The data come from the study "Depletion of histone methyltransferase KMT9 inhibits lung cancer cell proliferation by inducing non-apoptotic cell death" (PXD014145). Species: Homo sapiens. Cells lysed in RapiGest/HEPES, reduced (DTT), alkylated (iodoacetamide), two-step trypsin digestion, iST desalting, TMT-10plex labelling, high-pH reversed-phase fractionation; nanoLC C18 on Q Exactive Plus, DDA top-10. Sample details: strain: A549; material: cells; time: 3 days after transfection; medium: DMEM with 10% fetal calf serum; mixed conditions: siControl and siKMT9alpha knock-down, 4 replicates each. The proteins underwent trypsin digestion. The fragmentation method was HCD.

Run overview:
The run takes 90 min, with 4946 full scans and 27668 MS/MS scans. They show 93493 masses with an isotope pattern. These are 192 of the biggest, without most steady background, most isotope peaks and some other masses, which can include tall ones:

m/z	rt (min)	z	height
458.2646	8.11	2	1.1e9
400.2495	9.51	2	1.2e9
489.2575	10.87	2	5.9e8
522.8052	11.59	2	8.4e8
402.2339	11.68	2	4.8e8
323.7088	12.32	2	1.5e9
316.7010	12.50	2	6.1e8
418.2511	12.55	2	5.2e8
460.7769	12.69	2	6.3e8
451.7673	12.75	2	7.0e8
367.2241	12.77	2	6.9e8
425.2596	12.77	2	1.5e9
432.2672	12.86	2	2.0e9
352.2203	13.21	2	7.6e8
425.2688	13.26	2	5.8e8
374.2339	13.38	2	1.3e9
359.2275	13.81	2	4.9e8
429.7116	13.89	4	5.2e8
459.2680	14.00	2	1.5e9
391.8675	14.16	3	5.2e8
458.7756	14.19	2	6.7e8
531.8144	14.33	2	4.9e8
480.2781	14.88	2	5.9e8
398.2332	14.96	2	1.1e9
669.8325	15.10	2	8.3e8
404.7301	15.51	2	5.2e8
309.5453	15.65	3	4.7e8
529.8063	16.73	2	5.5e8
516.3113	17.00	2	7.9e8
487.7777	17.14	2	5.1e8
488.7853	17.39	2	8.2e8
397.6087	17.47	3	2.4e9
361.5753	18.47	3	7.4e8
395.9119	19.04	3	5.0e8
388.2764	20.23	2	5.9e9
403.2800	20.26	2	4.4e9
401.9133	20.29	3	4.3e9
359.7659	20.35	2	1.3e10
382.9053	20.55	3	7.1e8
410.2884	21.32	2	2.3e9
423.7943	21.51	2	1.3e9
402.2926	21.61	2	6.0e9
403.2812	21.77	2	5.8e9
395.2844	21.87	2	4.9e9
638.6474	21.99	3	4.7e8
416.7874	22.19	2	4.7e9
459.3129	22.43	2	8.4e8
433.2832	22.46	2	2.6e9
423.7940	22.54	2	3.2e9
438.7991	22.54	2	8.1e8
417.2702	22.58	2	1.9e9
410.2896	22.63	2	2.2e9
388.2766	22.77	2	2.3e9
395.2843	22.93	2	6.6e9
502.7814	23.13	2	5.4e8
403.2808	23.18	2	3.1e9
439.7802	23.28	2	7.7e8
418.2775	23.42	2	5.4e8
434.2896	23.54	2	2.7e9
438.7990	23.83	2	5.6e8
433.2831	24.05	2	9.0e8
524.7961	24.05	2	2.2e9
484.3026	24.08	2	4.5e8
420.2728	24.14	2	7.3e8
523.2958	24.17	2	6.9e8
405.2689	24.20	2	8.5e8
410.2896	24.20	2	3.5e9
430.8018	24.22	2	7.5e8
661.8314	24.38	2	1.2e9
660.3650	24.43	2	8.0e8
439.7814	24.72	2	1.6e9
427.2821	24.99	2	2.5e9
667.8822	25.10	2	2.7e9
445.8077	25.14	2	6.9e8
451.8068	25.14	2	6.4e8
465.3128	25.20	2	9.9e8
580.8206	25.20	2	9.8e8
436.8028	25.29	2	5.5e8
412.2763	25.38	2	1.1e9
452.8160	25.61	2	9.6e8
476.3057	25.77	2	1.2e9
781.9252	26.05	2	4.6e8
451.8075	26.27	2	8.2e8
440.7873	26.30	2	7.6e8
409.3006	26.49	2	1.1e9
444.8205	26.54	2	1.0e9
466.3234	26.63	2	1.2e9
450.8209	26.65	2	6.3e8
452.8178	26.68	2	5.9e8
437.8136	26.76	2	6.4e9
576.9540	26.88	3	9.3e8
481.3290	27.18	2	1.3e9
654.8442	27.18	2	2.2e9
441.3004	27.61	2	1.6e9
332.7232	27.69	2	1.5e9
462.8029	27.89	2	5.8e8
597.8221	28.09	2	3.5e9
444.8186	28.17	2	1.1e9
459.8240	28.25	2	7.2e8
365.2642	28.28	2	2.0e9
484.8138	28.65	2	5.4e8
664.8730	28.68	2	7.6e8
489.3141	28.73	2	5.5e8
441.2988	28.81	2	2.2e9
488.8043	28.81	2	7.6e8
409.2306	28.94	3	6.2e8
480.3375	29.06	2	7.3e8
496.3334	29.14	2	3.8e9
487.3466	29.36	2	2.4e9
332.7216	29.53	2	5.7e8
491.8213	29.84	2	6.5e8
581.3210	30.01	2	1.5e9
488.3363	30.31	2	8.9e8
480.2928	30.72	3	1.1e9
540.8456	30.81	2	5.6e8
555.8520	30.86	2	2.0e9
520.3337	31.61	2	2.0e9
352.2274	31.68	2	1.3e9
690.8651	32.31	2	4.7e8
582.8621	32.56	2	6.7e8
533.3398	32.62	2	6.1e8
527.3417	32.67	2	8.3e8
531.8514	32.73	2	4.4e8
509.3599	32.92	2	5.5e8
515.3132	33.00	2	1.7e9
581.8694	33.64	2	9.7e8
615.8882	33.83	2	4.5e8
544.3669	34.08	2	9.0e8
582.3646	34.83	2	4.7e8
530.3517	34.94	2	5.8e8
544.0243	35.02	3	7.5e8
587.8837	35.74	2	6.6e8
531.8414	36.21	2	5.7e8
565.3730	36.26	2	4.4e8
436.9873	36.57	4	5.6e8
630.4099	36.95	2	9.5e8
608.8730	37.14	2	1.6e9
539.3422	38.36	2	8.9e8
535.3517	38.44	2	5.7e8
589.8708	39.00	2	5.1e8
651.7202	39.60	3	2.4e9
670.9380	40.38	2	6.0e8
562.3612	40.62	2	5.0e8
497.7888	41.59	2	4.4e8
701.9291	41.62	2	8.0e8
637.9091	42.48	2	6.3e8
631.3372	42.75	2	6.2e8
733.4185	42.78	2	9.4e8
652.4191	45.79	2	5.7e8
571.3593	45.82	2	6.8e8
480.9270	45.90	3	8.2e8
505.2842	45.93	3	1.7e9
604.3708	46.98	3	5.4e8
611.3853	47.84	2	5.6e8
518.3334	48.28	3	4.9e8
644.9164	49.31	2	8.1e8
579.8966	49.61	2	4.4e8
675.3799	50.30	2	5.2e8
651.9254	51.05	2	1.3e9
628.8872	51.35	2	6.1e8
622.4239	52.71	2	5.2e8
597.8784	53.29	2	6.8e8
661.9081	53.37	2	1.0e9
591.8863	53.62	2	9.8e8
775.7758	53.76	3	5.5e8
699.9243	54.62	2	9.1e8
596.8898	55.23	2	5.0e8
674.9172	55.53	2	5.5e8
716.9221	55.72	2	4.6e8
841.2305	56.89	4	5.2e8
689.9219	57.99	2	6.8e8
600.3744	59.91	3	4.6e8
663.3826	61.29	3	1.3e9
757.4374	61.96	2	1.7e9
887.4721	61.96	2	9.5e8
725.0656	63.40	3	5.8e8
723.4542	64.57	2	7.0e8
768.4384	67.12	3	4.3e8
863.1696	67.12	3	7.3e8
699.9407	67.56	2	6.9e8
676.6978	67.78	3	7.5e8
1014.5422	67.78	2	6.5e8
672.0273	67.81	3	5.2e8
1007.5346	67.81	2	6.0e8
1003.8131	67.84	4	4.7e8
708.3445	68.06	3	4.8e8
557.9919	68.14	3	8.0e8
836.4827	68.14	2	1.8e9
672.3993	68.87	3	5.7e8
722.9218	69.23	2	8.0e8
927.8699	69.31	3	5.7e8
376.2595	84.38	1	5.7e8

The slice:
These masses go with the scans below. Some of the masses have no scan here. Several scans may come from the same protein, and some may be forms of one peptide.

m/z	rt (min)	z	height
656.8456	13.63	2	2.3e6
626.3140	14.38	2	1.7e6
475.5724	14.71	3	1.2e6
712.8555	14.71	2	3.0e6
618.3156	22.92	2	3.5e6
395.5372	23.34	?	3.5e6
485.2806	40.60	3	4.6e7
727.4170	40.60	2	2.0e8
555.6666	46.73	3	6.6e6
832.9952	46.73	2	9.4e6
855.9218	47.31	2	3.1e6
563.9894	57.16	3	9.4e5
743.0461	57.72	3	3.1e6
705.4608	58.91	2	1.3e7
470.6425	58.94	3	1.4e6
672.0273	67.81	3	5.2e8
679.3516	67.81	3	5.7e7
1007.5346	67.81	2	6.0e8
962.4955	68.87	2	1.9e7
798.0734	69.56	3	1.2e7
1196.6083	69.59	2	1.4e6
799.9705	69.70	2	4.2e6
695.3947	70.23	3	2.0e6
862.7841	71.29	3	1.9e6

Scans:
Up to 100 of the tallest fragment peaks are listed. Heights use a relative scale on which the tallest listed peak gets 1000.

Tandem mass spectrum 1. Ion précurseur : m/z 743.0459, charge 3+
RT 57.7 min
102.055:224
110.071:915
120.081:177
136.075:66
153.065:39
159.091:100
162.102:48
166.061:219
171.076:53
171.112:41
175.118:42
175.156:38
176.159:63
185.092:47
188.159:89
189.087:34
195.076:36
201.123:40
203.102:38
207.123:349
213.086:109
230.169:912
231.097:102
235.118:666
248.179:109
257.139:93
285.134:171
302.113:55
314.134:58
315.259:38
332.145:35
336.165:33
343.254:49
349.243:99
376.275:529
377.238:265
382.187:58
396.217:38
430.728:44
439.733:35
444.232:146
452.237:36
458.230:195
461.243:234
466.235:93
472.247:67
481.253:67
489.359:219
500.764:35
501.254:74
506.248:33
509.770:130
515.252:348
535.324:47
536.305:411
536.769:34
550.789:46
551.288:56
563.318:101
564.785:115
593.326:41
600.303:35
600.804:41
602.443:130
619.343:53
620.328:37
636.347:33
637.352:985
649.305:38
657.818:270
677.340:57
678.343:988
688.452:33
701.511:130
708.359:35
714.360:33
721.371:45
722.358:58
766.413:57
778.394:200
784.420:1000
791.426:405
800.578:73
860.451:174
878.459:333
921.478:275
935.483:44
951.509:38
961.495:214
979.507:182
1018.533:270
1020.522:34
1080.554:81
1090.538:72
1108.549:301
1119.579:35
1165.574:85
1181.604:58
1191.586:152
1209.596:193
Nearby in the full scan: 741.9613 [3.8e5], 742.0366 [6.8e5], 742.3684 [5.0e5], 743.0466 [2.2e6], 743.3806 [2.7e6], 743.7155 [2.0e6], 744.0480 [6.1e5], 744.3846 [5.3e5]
Identified fragments: immonium E (102.055) | immonium H (110.071) | immonium F (120.081) | immonium W (159.091) | ST-H2O internal (171.076) | ST internal (189.087) | LS internal (201.123) | TE-CO internal (203.102) | PH-CO internal (207.123) | TE-H2O internal (213.086) | cleaved tag (230.169) | TE internal (231.097) | PH internal (235.118) | HF-CO internal (257.139) | HF internal (285.134) | WD internal (302.113) | TET-H2O internal (314.134) | TET internal (332.145) | TPH internal (336.165) | a1 (349.243) | y1 (376.275) | b1 (377.238) | PHF internal (382.187) | y5-H2O++ (452.237) | y5++ (461.243) | y6-H2O++ (500.764) | y6-NH3++ (501.254) | y6++ (509.770) | a2 (535.324) | y2 (536.305) | y7-H2O++ (551.288) | b2 (563.318) | y3-H2O (619.343) | y3-NH3 (620.328) | y3 (637.352) | b3 (678.343) | b10++ (722.358) | y4-H2O (766.413) | y4 (784.420) | b4 (791.426) | b5-H2O (860.451) | b5 (878.459) | y5 (921.478) | a6 (951.509) | b6-H2O (961.495) | b6 (979.507) | y6 (1018.533) | a7 (1080.554) | b7-H2O (1090.538) | b7 (1108.549) | y7 (1119.579) | a8 (1181.604) | b8-H2O (1191.586) | b8 (1209.596)
Rank 1: (+229.16)-FWDLSTETPHFTC(+57.02)K(+229.16)
Assignment confidence: very strong, 99%
Probably mixed in: (+229.16)-GTMTTGHNVADLVVILK(+229.16), 3+, precursor 743.10. Ions: y2 (489.359) | y3 (602.443) | y4 (701.511) | b5 (721.371) | b6 (778.394) | y5 (800.578)

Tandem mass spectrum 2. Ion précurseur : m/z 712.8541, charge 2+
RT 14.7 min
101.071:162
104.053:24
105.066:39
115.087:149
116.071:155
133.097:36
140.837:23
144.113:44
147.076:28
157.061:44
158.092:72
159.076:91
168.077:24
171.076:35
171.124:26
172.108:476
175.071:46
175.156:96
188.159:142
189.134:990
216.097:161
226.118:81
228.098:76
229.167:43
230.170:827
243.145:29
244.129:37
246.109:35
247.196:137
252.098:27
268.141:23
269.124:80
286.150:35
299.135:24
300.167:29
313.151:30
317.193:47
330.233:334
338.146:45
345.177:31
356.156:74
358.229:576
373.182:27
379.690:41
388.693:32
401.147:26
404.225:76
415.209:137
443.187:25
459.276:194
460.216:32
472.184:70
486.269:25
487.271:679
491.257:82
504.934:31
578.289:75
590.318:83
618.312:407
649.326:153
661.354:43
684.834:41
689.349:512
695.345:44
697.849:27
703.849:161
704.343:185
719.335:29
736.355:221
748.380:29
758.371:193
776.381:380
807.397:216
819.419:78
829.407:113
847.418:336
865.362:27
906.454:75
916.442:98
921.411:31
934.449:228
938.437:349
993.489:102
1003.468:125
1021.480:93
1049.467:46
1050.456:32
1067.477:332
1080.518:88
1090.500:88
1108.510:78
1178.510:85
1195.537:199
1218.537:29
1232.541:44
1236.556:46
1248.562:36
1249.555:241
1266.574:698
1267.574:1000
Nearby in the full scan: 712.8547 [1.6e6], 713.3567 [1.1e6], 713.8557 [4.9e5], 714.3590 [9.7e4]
Identified fragments: immonium Q (101.071) | immonium M (104.053) | SS-CO internal (147.076) | SS-H2O internal (157.061) | AS internal (159.076) | y1-H2O (171.124) | y1-NH3 (172.108) | SS internal (175.071) | y1 (189.134) | SQ internal (216.097) | SAS-H2O internal (228.098) | cleaved tag (230.170) | SAS internal (246.109) | y2-NH3 (300.167) | y2 (317.193) | a1 (330.233) | b1 (358.229) | y3 (404.225) | a2 (459.276) | b2 (487.271) | y4 (491.257) | y5 (578.289) | a3 (590.318) | b3 (618.312) | y6 (649.326) | a4 (661.354) | b4 (689.349) | precursor-H2O++ (703.849) | precursor-NH3++ (704.343) | y7-NH3 (719.335) | y7 (736.355) | a5 (748.380) | b5-H2O (758.371) | b5 (776.381) | y8 (807.397) | a6 (819.419) | b6-H2O (829.407) | b6 (847.418) | a7 (906.454) | b7-H2O (916.442) | y9-NH3 (921.411) | b7 (934.449) | y9 (938.437) | a8 (993.489) | b8-H2O (1003.468) | b8 (1021.480) | y10-H2O (1049.467) | y10-NH3 (1050.456) | y10 (1067.477) | a9 (1080.518) | b9-H2O (1090.500) | b9 (1108.510)
Rank 1: (+229.16)-QEMASASSSQR(+14.02)
Assignment confidence: strong, 90%

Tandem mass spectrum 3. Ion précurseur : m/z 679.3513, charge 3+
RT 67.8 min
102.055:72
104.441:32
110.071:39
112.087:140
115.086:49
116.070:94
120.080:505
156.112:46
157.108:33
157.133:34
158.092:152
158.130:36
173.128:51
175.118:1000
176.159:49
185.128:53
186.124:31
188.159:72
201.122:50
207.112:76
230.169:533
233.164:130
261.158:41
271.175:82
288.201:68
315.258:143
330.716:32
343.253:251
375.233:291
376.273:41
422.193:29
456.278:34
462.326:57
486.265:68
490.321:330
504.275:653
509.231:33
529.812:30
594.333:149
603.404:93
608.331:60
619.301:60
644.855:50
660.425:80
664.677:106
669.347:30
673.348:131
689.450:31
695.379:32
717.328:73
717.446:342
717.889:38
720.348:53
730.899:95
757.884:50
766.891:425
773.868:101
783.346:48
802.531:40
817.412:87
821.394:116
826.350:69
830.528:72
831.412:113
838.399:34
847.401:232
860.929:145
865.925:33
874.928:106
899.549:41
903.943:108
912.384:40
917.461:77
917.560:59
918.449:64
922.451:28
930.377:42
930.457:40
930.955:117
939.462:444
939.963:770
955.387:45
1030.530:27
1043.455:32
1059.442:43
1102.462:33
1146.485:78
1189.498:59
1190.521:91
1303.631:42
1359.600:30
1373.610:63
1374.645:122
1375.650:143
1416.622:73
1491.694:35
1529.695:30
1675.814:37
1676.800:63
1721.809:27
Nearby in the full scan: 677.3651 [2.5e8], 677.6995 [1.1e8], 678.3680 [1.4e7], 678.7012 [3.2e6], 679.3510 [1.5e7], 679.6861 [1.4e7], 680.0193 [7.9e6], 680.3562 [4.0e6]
Identified fragments: immonium E (102.055) | immonium R-NH3 (112.087) | immonium F (120.080) | y1-H2O (157.108) | y1-NH3 (158.092) | LS-CO internal (173.128) | y1 (175.118) | LS internal (201.122) | cleaved tag (230.169) | FI-CO internal (233.164) | FI internal (261.158) | y2-NH3 (271.175) | y2 (288.201) | a1 (315.258) | b1 (343.253) | y3 (375.233) | a2 (462.326) | y4-H2O (486.265) | b2 (490.321) | y4 (504.275) | b3 (603.404) | y5 (619.301) | b4 (660.425) | precursor-H2O+++ (673.348) | a5 (689.450) | y13++ (717.328) | b5 (717.446) | y6 (720.348) | y14++ (773.868) | a6 (802.531) | y7 (821.394) | b6 (830.528) | y15-H2O++ (838.399) | y15++ (847.401) | b7-H2O (899.549) | b7 (917.560) | y8-NH3 (955.387) | y9-NH3 (1102.462) | y10-NH3 (1189.498) | y12-NH3 (1359.600) | y13-NH3 (1416.622) | y14-NH3 (1529.695)
Rank 1: (+229.16)-LFIGGLSFETTDESLR with a sodium ion in place of a proton (+21.982 Da) (unlocalised)
Assignment confidence: strong, 90%

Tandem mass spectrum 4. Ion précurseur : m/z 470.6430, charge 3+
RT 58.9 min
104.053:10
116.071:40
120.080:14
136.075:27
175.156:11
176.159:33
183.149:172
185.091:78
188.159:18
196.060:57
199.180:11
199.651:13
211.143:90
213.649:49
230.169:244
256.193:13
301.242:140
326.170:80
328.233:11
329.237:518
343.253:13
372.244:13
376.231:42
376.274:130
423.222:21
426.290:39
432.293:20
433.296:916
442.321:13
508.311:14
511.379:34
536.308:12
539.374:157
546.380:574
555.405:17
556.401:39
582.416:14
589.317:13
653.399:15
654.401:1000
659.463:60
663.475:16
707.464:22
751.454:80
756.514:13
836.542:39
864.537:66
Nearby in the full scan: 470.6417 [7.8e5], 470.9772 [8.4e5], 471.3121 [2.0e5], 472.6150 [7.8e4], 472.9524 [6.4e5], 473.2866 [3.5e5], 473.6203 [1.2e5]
Identified fragments: PL-CO internal (183.149) | PL internal (211.143) | cleaved tag (230.169) | a1 (301.242) | PLD internal (326.170) | b1 (329.237) | y1 (376.274) | PLDP internal (423.222) | b2 (426.290) | y2 (433.296) | a3 (511.379) | PLDPL internal (536.308) | b3 (539.374) | y3 (546.380) | b4 (654.401) | y4 (659.463) | b5 (751.454) | y5 (756.514) | a6 (836.542) | b6 (864.537)
Rank 1: (+229.16)-VPLDPLIGK(+229.16)
Assignment confidence: very strong, 99%

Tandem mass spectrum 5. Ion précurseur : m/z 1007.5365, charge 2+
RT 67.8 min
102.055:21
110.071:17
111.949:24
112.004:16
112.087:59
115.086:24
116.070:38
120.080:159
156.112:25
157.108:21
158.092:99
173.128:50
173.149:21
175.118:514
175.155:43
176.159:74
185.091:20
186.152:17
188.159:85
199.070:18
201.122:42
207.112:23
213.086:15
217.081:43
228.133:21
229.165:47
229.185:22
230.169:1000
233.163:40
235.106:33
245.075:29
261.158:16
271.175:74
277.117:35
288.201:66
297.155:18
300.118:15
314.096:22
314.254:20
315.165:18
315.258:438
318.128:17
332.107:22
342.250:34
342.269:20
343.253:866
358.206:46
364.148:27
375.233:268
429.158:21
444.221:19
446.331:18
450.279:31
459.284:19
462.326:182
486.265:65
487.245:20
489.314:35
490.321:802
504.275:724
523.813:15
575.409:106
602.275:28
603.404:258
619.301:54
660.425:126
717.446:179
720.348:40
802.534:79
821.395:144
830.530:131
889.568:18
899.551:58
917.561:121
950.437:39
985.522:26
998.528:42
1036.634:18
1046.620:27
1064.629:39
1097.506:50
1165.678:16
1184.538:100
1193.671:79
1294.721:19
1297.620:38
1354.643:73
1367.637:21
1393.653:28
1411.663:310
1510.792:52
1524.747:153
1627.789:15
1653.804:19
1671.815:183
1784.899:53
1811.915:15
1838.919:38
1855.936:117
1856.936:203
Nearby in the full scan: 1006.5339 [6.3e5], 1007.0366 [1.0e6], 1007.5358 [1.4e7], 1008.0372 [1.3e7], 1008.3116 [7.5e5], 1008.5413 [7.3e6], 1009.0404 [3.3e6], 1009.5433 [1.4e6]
Relative to scan 3, the neutral mass is about 21.97 Da lighter. The peaks in common include scan 3's b7, y1, y2, y3, y4, y5, y6 and y7.
Identified fragments: immonium E (102.055) | immonium R-NH3 (112.087) | immonium F (120.080) | y1-H2O (157.108) | y1-NH3 (158.092) | LS-CO internal (173.128) | y1 (175.118) | TD-H2O internal (199.070) | LS internal (201.122) | SF-CO internal (207.112) | TD internal (217.081) | IGG internal (228.133) | cleaved tag (230.169) | FI-CO internal (233.163) | SF internal (235.106) | DE internal (245.075) | FI internal (261.158) | y2-NH3 (271.175) | FE internal (277.117) | y2 (288.201) | TTD-H2O internal (300.118) | DES-H2O internal (314.096) | GGLS internal (315.165) | a1 (315.258) | TTD internal (318.128) | DES internal (332.107) | b1 (343.253) | y3-NH3 (358.206) | SFE internal (364.148) | y3 (375.233) | a2 (462.326) | y4-H2O (486.265) | y4-NH3 (487.245) | b2 (490.321) | y4 (504.275) | a3 (575.409) | y5-NH3 (602.275) | b3 (603.404) | y5 (619.301) | b4 (660.425) | b5 (717.446) | y6 (720.348) | a6 (802.534) | y7 (821.395) | b6 (830.530) | a7 (889.568) | b7-H2O (899.551) | b7 (917.561) | y8 (950.437) | precursor-H2O++ (998.528) | a8 (1036.634) | b8-H2O (1046.620) | b8 (1064.629) | y9 (1097.506) | a9 (1165.678) | y10 (1184.538) | b9 (1193.671) | b10 (1294.721) | y11 (1297.620) | y12 (1354.643) | y13-H2O (1393.653) | y13 (1411.663) | b12 (1510.792) | y14 (1524.747) | y15-H2O (1653.804) | y15 (1671.815)
Rank 1: (+229.16)-LFIGGLSFETTDESLR
Assignment confidence: very strong, 99%

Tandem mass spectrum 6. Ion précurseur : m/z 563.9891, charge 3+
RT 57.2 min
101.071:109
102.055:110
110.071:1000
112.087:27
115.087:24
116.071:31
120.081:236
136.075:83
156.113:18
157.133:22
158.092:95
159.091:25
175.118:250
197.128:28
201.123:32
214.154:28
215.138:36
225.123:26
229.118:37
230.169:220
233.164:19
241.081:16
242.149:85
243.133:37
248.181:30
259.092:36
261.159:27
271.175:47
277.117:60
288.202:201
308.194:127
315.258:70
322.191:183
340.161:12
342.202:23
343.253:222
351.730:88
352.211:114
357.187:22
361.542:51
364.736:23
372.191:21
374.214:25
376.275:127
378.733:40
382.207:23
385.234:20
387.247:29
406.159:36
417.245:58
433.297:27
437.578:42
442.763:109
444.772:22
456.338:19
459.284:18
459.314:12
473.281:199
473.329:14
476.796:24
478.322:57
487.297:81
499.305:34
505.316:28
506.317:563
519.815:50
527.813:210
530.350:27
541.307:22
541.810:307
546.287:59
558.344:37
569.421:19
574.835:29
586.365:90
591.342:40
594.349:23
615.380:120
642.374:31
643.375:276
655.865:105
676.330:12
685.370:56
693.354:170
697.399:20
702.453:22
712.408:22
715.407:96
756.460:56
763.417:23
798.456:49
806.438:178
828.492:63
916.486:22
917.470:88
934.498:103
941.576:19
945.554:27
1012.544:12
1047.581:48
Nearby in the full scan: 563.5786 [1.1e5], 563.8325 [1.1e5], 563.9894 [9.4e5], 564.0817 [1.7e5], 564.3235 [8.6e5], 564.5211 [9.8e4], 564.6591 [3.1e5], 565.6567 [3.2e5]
Identified fragments: immonium Q (101.071) | immonium E (102.055) | immonium H (110.071) | immonium R-NH3 (112.087) | immonium F (120.081) | immonium Y (136.075) | y1-NH3 (158.092) | y1 (175.118) | LQ-CO internal (214.154) | EL-CO internal (215.138) | EL-H2O internal (225.123) | cleaved tag (230.169) | LF-CO internal (233.164) | EE-H2O internal (241.081) | LQ internal (242.149) | EL internal (243.133) | EE internal (259.092) | LF internal (261.159) | y2-NH3 (271.175) | FE internal (277.117) | y2 (288.202) | a1 (315.258) | b3++ (322.191) | b1 (343.253) | b4++ (378.733) | FEE internal (406.159) | y3 (417.245) | b5++ (442.763) | a2 (478.322) | b6++ (499.305) | b2 (506.317) | y4 (546.287) | a3 (615.380) | b3 (643.375) | y5-NH3 (676.330) | y5 (693.354) | b4 (756.460) | y6 (806.438) | y7-H2O (916.486) | y7-NH3 (917.470) | y7 (934.498) | y8 (1047.581)
Rank 1: (+229.16)-IYHLQLFEELR
Assignment confidence: very strong, 99%

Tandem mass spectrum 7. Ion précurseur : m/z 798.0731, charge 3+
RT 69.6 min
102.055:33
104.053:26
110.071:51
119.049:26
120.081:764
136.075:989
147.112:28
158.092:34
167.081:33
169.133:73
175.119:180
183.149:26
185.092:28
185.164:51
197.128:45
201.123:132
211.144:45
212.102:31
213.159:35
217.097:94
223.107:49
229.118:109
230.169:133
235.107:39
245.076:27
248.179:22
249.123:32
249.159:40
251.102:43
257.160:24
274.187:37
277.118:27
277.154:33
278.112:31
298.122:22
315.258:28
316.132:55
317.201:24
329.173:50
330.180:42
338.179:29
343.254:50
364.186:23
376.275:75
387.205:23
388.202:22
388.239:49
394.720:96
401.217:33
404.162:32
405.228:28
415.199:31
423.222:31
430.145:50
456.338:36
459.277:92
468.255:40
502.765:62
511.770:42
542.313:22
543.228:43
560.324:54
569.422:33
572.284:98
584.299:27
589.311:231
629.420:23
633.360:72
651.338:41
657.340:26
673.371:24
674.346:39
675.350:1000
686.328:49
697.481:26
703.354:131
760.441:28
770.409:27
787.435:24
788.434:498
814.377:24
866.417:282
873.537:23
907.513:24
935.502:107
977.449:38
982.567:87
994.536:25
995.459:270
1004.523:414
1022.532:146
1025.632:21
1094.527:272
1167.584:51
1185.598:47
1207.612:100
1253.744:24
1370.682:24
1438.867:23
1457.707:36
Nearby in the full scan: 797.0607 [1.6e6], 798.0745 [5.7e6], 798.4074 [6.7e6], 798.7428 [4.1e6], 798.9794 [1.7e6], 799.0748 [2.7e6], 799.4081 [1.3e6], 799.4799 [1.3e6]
Identified fragments: immonium E (102.055) | immonium M (104.053) | immonium F (120.081) | immonium Y (136.075) | y1-NH3 (158.092) | PS-H2O internal (167.081) | y1 (175.119) | PS internal (185.092) | LV-CO internal (185.164) | DI-CO internal (201.123) | NP internal (212.102) | LV internal (213.159) | FS-H2O internal (217.097) | SY-CO internal (223.107) | DI internal (229.118) | cleaved tag (230.169) | FS internal (235.107) | YL-CO internal (249.159) | SY internal (251.102) | y2-NH3 (257.160) | y2 (274.187) | YL internal (277.154) | YN internal (278.112) | PSM-H2O internal (298.122) | PSM internal (316.132) | b1 (317.201) | SYL internal (364.186) | y3-NH3 (388.202) | b2 (388.239) | y3 (405.228) | PSMV internal (415.199) | b3 (459.277) | b4-H2O (542.313) | b4 (560.324) | y5-NH3 (572.284) | y5 (589.311) | b5-H2O (657.340) | b5 (675.350) | y6-NH3 (686.328) | y6 (703.354) | a6 (760.441) | b6 (788.434) | y7 (866.417) | a7 (907.513) | b7 (935.502) | y8-H2O (977.449) | a8 (994.536) | y8 (995.459) | b8-H2O (1004.523) | b8 (1022.532) | y9 (1094.527) | b9-H2O (1167.584) | b9 (1185.598) | y10 (1207.612) | y11 (1370.682) | y12 (1457.707)
Rank 1: (+229.16)-SAATDIFSYLVEYNPSMVR
Assignment confidence: very strong, 99%

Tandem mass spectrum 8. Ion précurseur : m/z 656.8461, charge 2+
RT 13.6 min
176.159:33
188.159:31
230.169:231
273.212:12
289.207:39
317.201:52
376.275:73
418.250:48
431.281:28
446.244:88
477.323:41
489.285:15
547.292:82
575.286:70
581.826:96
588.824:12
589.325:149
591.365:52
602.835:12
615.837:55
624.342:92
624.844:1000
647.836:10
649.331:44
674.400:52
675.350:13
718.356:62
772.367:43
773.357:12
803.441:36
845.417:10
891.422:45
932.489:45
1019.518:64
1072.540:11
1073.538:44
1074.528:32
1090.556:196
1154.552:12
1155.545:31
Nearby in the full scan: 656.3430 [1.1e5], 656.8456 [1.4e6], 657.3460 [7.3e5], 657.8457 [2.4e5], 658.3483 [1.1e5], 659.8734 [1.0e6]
Identified fragments: cleaved tag (230.169) | a1 (289.207) | b1 (317.201) | y1 (376.275) | a2 (418.250) | b2 (446.244) | y2 (477.323) | a3 (547.292) | b3 (575.286) | y3 (591.365) | precursor-CH4SO++ (624.844) | precursor-H2O++ (647.836) | y4-CH4SO (674.400) | b5-CH4SO (772.367) | y5-CH4SO (803.441) | y6-CH4SO (932.489)
Rank 1: (+229.16)-SEEM(+15.99)NTK(+229.16)
Assignment confidence: very strong, 99%

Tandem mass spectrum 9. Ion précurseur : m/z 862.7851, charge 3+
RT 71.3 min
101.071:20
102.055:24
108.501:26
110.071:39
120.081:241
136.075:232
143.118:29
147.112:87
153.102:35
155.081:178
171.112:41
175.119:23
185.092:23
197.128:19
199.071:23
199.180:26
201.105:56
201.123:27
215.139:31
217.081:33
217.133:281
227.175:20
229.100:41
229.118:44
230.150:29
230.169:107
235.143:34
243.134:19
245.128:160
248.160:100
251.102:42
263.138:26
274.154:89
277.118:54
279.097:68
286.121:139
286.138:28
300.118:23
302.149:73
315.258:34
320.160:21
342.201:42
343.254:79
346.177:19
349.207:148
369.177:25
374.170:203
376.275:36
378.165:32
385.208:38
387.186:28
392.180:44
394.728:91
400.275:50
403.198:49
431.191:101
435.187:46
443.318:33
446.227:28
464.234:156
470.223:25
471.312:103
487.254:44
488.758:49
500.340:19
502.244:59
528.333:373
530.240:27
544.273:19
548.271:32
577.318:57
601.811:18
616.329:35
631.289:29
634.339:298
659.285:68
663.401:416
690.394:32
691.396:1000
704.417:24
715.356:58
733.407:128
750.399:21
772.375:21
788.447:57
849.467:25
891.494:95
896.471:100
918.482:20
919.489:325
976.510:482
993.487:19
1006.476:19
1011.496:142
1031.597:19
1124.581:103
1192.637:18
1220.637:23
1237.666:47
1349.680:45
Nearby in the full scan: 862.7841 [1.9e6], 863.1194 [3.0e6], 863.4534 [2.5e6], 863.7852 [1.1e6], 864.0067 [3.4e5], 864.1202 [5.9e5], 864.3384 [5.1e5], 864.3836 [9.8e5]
Identified fragments: none made
Rank 1: no peptide assigned

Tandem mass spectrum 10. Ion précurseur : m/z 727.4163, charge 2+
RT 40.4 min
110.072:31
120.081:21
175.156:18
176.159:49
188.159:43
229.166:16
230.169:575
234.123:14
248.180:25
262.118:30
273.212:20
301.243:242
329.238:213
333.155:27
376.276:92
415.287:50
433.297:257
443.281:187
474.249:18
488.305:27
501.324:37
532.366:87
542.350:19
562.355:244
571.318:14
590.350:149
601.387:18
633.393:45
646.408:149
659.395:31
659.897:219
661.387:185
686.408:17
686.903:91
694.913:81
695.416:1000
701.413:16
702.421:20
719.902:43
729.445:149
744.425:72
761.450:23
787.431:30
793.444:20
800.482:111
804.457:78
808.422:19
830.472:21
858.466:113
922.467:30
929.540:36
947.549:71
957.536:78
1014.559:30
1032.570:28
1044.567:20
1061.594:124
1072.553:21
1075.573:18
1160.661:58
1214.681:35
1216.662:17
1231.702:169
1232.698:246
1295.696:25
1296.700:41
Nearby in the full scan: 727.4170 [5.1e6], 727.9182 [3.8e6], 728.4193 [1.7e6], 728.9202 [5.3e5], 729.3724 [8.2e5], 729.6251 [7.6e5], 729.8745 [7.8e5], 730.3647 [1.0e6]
Identified fragments: immonium F (120.081) | cleaved tag (230.169) | a1 (301.243) | b1 (329.238) | NFA internal (333.155) | y1 (376.276) | a2 (415.287) | y2 (433.297) | b2 (443.281) | y3 (532.366) | a3 (562.355) | b3 (590.350) | a4 (633.393) | y4 (646.408) | b4 (661.387) | precursor-CH4SO++ (695.416) | y5-CH4SO (729.445) | b5-CH4SO (744.425) | y5 (793.444) | y6-CH4SO (800.482) | b5 (808.422) | b6-CH4SO (858.466) | b6 (922.467) | y7-CH4SO (947.549) | b7-CH4SO (957.536) | b8-CH4SO (1014.559) | y8-CH4SO (1061.594)
Rank 1: (+229.16)-VNFAM(+15.99)NVGK(+229.16)
Assignment confidence: very strong, 99%

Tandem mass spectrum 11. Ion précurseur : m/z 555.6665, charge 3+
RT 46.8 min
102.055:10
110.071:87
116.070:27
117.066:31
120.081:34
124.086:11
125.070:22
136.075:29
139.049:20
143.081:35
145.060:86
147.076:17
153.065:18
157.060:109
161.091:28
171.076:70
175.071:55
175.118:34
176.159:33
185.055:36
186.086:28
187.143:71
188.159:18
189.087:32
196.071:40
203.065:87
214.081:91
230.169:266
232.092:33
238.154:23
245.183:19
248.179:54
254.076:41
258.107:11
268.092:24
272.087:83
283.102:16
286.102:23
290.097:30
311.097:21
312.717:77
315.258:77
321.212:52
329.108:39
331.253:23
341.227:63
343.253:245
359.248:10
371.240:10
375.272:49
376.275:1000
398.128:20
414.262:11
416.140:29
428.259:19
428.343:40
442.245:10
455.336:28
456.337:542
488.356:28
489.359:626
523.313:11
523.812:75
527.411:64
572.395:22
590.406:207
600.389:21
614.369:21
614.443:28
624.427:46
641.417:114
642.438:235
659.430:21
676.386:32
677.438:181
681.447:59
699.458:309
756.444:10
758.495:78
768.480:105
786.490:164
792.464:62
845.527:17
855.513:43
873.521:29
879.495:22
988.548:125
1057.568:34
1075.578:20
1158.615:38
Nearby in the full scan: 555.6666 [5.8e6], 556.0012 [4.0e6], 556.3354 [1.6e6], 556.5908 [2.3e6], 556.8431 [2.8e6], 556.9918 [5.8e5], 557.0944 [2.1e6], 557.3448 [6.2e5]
Identified fragments: SG-CO internal (117.066) | SG internal (145.060) | SS-CO internal (147.076) | SS-H2O internal (157.060) | ST-CO internal (161.091) | ST-H2O internal (171.076) | SS internal (175.071) | SD-H2O internal (185.055) | ST internal (189.087) | SD internal (203.065) | SGS-H2O internal (214.081) | cleaved tag (230.169) | SGS internal (232.092) | y2++ (245.183) | SSD-H2O internal (272.087) | SSD internal (290.097) | a1 (315.258) | b1 (343.253) | y1-NH3 (359.248) | y1 (376.275) | a2 (428.343) | b2 (456.337) | y2 (489.359) | a3 (527.411) | y3-H2O (572.395) | y3 (590.406) | a4 (614.443) | b4-H2O (624.427) | b4 (642.438) | y4-H2O (659.430) | y4 (677.438) | b5-H2O (681.447) | b5 (699.458) | a6 (758.495) | b6-H2O (768.480) | b6 (786.490) | y5 (792.464) | a7 (845.527) | b7-H2O (855.513) | b7 (873.521) | y6 (879.495) | b8 (988.548) | b9-H2O (1057.568) | b9 (1075.578) | b10-H2O (1158.615)
Rank 1: (+229.16)-LLVSGSSDSTLK(+229.16)
Assignment confidence: very strong, 99%

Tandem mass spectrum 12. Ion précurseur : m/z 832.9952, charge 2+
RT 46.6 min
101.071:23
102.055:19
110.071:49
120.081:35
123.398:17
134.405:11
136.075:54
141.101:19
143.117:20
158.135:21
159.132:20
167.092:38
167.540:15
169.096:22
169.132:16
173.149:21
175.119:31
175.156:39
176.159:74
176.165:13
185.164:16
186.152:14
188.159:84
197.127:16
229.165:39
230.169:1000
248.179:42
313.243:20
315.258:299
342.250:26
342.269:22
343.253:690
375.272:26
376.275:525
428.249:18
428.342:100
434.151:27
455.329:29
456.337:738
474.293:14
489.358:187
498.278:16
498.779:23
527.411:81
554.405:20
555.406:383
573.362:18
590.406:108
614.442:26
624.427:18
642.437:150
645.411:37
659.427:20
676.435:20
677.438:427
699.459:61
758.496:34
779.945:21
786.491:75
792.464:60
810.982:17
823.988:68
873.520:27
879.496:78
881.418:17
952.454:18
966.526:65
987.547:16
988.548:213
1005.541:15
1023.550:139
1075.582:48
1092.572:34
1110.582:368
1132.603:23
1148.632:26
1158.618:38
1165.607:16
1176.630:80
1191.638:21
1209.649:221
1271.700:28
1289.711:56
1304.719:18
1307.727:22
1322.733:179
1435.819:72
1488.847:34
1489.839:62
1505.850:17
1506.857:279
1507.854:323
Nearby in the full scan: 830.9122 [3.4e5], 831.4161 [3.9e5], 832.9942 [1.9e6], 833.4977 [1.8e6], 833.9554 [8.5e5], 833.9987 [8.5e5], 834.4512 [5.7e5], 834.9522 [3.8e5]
Same neutral mass as scan 11, in a different charge state and at about the same time. Shared peaks include that scan's b8, b9, y1, y2, y3, y4, y5 and y6.
Identified fragments: cleaved tag (230.169) | a1 (315.258) | b1 (343.253) | y1 (376.275) | a2 (428.342) | b2 (456.337) | y2 (489.358) | a3 (527.411) | b3 (555.406) | y3 (590.406) | a4 (614.442) | b4-H2O (624.427) | b4 (642.437) | y4-H2O (659.427) | y4 (677.438) | b5 (699.459) | a6 (758.496) | b6 (786.491) | y5 (792.464) | precursor-H2O++ (823.988) | b7 (873.520) | y6 (879.496) | y7 (966.526) | b8 (988.548) | y8-H2O (1005.541) | y8 (1023.550) | b9 (1075.582) | y9-H2O (1092.572) | y9 (1110.582) | a10 (1148.632) | b10-H2O (1158.618) | b10 (1176.630) | y10-H2O (1191.638) | y10 (1209.649) | b11-H2O (1271.700) | b11 (1289.711) | y11-H2O (1304.719) | y11 (1322.733)
Rank 1: (+229.16)-LLVSGSSDSTLK(+229.16)
Assignment confidence: very strong, 99%

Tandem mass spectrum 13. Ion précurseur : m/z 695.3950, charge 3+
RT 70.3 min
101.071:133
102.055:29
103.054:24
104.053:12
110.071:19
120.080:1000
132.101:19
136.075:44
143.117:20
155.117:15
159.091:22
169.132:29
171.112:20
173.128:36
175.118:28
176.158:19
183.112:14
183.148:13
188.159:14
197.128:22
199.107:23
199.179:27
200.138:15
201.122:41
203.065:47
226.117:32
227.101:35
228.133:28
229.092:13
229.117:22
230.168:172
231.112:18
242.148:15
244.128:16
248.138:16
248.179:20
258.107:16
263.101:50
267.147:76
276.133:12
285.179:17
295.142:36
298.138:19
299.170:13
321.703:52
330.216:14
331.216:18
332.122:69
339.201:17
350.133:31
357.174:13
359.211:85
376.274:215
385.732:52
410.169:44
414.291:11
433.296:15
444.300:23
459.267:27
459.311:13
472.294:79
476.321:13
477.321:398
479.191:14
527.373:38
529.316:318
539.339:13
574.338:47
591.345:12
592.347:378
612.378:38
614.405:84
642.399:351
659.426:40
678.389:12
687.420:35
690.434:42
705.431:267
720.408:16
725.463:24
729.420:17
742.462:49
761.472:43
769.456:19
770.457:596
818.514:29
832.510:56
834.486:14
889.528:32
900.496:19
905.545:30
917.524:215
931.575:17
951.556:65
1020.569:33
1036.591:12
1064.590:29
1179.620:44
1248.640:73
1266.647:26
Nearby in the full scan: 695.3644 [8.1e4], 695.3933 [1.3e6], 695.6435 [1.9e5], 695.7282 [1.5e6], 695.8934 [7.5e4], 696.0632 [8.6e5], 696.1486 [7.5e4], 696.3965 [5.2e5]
Identified fragments: immonium Q (101.071) | immonium E (102.055) | immonium F (120.080) | IG-CO internal (143.117) | IG internal (171.112) | SL-CO internal (173.128) | SL-H2O internal (183.112) | SL internal (201.122) | DS internal (203.065) | LD internal (229.117) | cleaved tag (230.168) | IQ internal (242.148) | QF-CO internal (248.138) | FD internal (263.101) | FF-CO internal (267.147) | QF internal (276.133) | FF internal (295.142) | GIQ internal (299.170) | a1 (331.216) | FDS-H2O internal (332.122) | FDS internal (350.133) | b1 (359.211) | y1 (376.274) | FFD internal (410.169) | a2 (444.300) | y2-H2O (459.311) | b2 (472.294) | y2 (477.321) | b3 (529.316) | y3-H2O (574.338) | y3 (592.347) | a4 (614.405) | b4 (642.399) | y4-H2O (687.420) | y4 (705.431) | a5 (742.462) | b5 (770.457) | y5 (818.514) | a6 (889.528) | b6-NH3 (900.496) | y6 (905.545) | b6 (917.524) | y7 (1020.569) | a7 (1036.591) | b7 (1064.590) | b8 (1179.620) | b9-H2O (1248.640) | b9 (1266.647)
Rank 1: (+229.16)-EIGIQFFDSLLDTK(+229.16)
Assignment confidence: very strong, 99%

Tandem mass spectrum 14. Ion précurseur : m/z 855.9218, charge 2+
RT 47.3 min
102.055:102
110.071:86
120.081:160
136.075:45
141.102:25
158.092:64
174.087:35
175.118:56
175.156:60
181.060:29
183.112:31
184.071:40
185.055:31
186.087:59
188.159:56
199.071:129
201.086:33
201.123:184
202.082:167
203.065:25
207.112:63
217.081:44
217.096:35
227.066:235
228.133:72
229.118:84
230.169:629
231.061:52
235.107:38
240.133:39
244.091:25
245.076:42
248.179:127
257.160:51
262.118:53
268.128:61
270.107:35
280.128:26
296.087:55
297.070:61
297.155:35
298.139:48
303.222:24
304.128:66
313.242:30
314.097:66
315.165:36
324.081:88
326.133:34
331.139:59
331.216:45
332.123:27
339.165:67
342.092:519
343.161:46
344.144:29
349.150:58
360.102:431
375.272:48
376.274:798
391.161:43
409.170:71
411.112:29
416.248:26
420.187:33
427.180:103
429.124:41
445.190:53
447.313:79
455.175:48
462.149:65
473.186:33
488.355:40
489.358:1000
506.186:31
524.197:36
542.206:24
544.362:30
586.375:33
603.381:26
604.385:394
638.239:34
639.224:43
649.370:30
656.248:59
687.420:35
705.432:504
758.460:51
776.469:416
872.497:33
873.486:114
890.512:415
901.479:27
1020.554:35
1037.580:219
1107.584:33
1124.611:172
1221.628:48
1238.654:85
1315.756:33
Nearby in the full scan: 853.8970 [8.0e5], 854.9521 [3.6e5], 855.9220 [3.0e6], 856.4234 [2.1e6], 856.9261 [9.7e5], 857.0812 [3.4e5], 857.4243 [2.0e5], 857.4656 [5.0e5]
Identified fragments: a1 (102.055) | immonium F (120.081) | NA-CO internal (158.092) | NS-CO internal (174.087) | NS-H2O internal (184.071) | NA internal (186.087) | DL-CO internal (201.123) | NS internal (202.082) | DD-CO internal (203.065) | SF-CO internal (207.112) | a2 (217.081) | SF-H2O internal (217.096) | b2-H2O (227.066) | LN internal (228.133) | DL internal (229.118) | cleaved tag (230.169) | DD internal (231.061) | SF internal (235.107) | b2 (245.076) | FN internal (262.118) | LNS-H2O internal (297.155) | LNS internal (315.165) | NSF-H2O internal (331.139) | b3-H2O (342.092) | DLN internal (343.161) | DDL internal (344.144) | NSF internal (349.150) | b3 (360.102) | y1 (376.274) | SFNA internal (420.187) | a4 (445.190) | b4-H2O (455.175) | b4 (473.186) | y2 (489.358) | y3-H2O (586.375) | y3 (604.385) | b6-H2O (656.248) | y4-H2O (687.420) | y4 (705.432) | y5-H2O (758.460) | y5 (776.469) | y6-H2O (872.497) | y6-NH3 (873.486) | y6 (890.512) | y7-NH3 (1020.554) | y7 (1037.580) | y8-NH3 (1107.584) | y8 (1124.611) | y9-NH3 (1221.628) | y9 (1238.654)
Rank 1: EDDLNSFNATDLK(+229.16)
Assignment confidence: very strong, 99%

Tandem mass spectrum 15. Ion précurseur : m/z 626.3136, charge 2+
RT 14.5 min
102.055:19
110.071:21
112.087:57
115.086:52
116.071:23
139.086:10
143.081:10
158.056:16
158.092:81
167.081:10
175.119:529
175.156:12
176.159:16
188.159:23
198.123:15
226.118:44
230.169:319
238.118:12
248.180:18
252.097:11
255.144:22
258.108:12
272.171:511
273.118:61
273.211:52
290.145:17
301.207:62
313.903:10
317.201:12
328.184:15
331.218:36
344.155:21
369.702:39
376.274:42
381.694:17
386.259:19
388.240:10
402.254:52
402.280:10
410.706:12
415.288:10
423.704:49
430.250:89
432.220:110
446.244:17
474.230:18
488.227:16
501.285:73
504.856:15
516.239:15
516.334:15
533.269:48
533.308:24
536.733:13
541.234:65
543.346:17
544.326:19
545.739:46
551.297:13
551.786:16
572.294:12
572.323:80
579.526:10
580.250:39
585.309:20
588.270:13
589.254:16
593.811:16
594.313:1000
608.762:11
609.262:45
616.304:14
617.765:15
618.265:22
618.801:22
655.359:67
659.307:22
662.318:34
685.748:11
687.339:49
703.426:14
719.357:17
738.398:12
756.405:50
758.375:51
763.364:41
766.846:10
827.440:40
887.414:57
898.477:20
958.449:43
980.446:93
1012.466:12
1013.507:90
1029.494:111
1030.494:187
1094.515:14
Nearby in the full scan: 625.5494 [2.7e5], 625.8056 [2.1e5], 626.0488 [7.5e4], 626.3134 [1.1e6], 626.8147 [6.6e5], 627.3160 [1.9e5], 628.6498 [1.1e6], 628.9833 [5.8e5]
Identified fragments: immonium E (102.055) | immonium R-NH3 (112.087) | y1-NH3 (158.092) | y1 (175.119) | cleaved tag (230.169) | AAD internal (258.108) | y2-NH3 (273.118) | a1 (273.211) | y2 (290.145) | b1 (301.207) | y3-NH3 (344.155) | a2 (402.254) | b2 (430.250) | y4 (432.220) | b3 (501.285) | y5-NH3 (516.239) | y5 (533.269) | a4 (544.326) | b4 (572.323) | precursor-CH4SO++ (594.313) | y6-CH4SO (616.304) | b5-CH4SO (655.359) | y7-CH4SO (687.339) | b5 (719.357) | b6-CH4SO (756.405) | y8-CH4SO (758.375) | b7-CH4SO (827.440) | y9-CH4SO (887.414) | b8-CH4SO (898.477) | b9-CH4SO (1013.507)
Rank 1: (+229.16)-AEAAM(+15.99)TAADR
Assignment confidence: very strong, 99%

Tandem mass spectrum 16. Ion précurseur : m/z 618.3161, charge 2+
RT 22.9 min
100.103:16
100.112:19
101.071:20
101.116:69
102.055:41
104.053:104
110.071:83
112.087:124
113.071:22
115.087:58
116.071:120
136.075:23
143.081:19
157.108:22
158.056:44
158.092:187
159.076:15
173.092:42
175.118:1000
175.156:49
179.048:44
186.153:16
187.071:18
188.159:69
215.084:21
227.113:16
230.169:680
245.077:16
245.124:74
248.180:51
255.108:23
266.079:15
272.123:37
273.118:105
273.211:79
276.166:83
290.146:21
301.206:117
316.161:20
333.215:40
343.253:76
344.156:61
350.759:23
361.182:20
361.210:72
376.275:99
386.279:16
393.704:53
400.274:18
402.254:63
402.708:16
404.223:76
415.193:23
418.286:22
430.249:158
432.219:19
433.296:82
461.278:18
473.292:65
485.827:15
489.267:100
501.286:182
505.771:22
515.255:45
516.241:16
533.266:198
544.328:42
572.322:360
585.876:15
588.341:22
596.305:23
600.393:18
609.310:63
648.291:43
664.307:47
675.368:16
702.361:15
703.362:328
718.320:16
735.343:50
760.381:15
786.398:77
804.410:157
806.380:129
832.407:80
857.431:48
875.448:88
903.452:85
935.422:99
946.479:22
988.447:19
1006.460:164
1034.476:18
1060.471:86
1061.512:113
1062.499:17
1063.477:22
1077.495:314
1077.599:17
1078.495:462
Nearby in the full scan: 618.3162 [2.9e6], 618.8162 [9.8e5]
Against scan 15, this peptide measures about 15.99 Da lighter. The peaks in common include that scan's b1, b2, b3, b4, y1, y2, y4 and y5. Moved by the same mass: scan 15's b5 to 703.362.
Identified fragments: immonium E (102.055) | immonium M (104.053) | immonium R-NH3 (112.087) | AA-CO internal (115.087) | AA internal (143.081) | y1-H2O (157.108) | y1-NH3 (158.092) | AD-CO internal (159.076) | TA internal (173.092) | y1 (175.118) | AD internal (187.071) | cleaved tag (230.169) | EAA internal (272.123) | y2-NH3 (273.118) | a1 (273.211) | y2 (290.146) | b1 (301.206) | y3-NH3 (344.156) | y3 (361.182) | a2 (402.254) | y4-NH3 (415.193) | b2 (430.249) | y4 (432.219) | a3 (473.292) | b3 (501.286) | y5-H2O (515.255) | y5-NH3 (516.241) | y5 (533.266) | a4 (544.328) | b4 (572.322) | precursor-H2O++ (609.310) | y6 (664.307) | a5 (675.368) | b5 (703.362) | y7-NH3 (718.320) | y7 (735.343) | b6-H2O (786.398) | b6 (804.410) | y8 (806.380) | b7-H2O (857.431) | b7 (875.448) | y9 (935.422) | b8 (946.479) | b9 (1061.512)
Rank 1: (+229.16)-AEAAMTAADR
Assignment confidence: very strong, 99%

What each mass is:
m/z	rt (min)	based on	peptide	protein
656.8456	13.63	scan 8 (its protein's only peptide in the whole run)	(+229.16)-SEEM(+15.99)NTK(+229.16)	PPFIA1 (rests on one peptide)
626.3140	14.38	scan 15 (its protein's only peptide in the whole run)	(+229.16)-AEAAM(+15.99)TAADR	USP30 (rests on one peptide)
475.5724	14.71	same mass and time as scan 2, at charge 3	(+229.16)-QEMASASSSQR(+14.02)	HNRNPA1 (or a close relative)
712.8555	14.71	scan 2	(+229.16)-QEMASASSSQR(+14.02)	HNRNPA1 (or a close relative)
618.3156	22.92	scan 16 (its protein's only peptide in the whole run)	(+229.16)-AEAAMTAADR	USP30 (rests on one peptide)
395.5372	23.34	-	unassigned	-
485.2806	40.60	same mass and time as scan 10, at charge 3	(+229.16)-VNFAM(+15.99)NVGK(+229.16)	PKM
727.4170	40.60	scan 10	(+229.16)-VNFAM(+15.99)NVGK(+229.16)	PKM
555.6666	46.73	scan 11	(+229.16)-LLVSGSSDSTLK(+229.16)	NLE1
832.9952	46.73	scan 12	(+229.16)-LLVSGSSDSTLK(+229.16)	NLE1
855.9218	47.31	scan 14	EDDLNSFNATDLK(+229.16)	LTA4H
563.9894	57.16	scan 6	(+229.16)-IYHLQLFEELR	PKM
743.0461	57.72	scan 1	(+229.16)-FWDLSTETPHFTC(+57.02)K(+229.16)	NLE1
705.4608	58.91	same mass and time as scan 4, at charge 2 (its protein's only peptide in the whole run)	(+229.16)-VPLDPLIGK(+229.16)	NUBP1 (rests on one peptide)
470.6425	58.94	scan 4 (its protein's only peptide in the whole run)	(+229.16)-VPLDPLIGK(+229.16)	NUBP1 (rests on one peptide)
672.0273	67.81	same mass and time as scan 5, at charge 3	(+229.16)-LFIGGLSFETTDESLR	HNRNPA1 (or a close relative)
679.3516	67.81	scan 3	(+229.16)-LFIGGLSFETTDESLR, carrying a sodium ion in place of a proton (+21.982 Da) at an undetermined site	HNRNPA1 (or a close relative)
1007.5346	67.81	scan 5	(+229.16)-LFIGGLSFETTDESLR	HNRNPA1 (or a close relative)
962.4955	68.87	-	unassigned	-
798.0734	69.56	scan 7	(+229.16)-SAATDIFSYLVEYNPSMVR	PPP4R3A
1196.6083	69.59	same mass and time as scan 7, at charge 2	(+229.16)-SAATDIFSYLVEYNPSMVR	PPP4R3A
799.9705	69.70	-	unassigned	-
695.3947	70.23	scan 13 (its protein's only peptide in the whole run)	(+229.16)-EIGIQFFDSLLDTK(+229.16)	CSF2RA (rests on one peptide)
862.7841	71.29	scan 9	unassigned	-

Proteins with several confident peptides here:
- Scans 1, 11 and 12: 2 peptides of Notchless protein homolog 1 (NLE1, Q9NVX2). These scans cover residues 140-153 and 428-439 of its 485 residues.
- Scans 2, 3 and 5: 2 peptides of Heterogeneous nuclear ribonucleoprotein A1 (HNRNPA1, P09651). These scans cover residues 16-31 and 184-194 of its 372 residues. Each could also come from a close relative.
- Scans 6 and 10: 2 peptides of Pyruvate kinase PKM (PKM, P14618). These scans cover residues 389-399 and 490-498 of its 531 residues.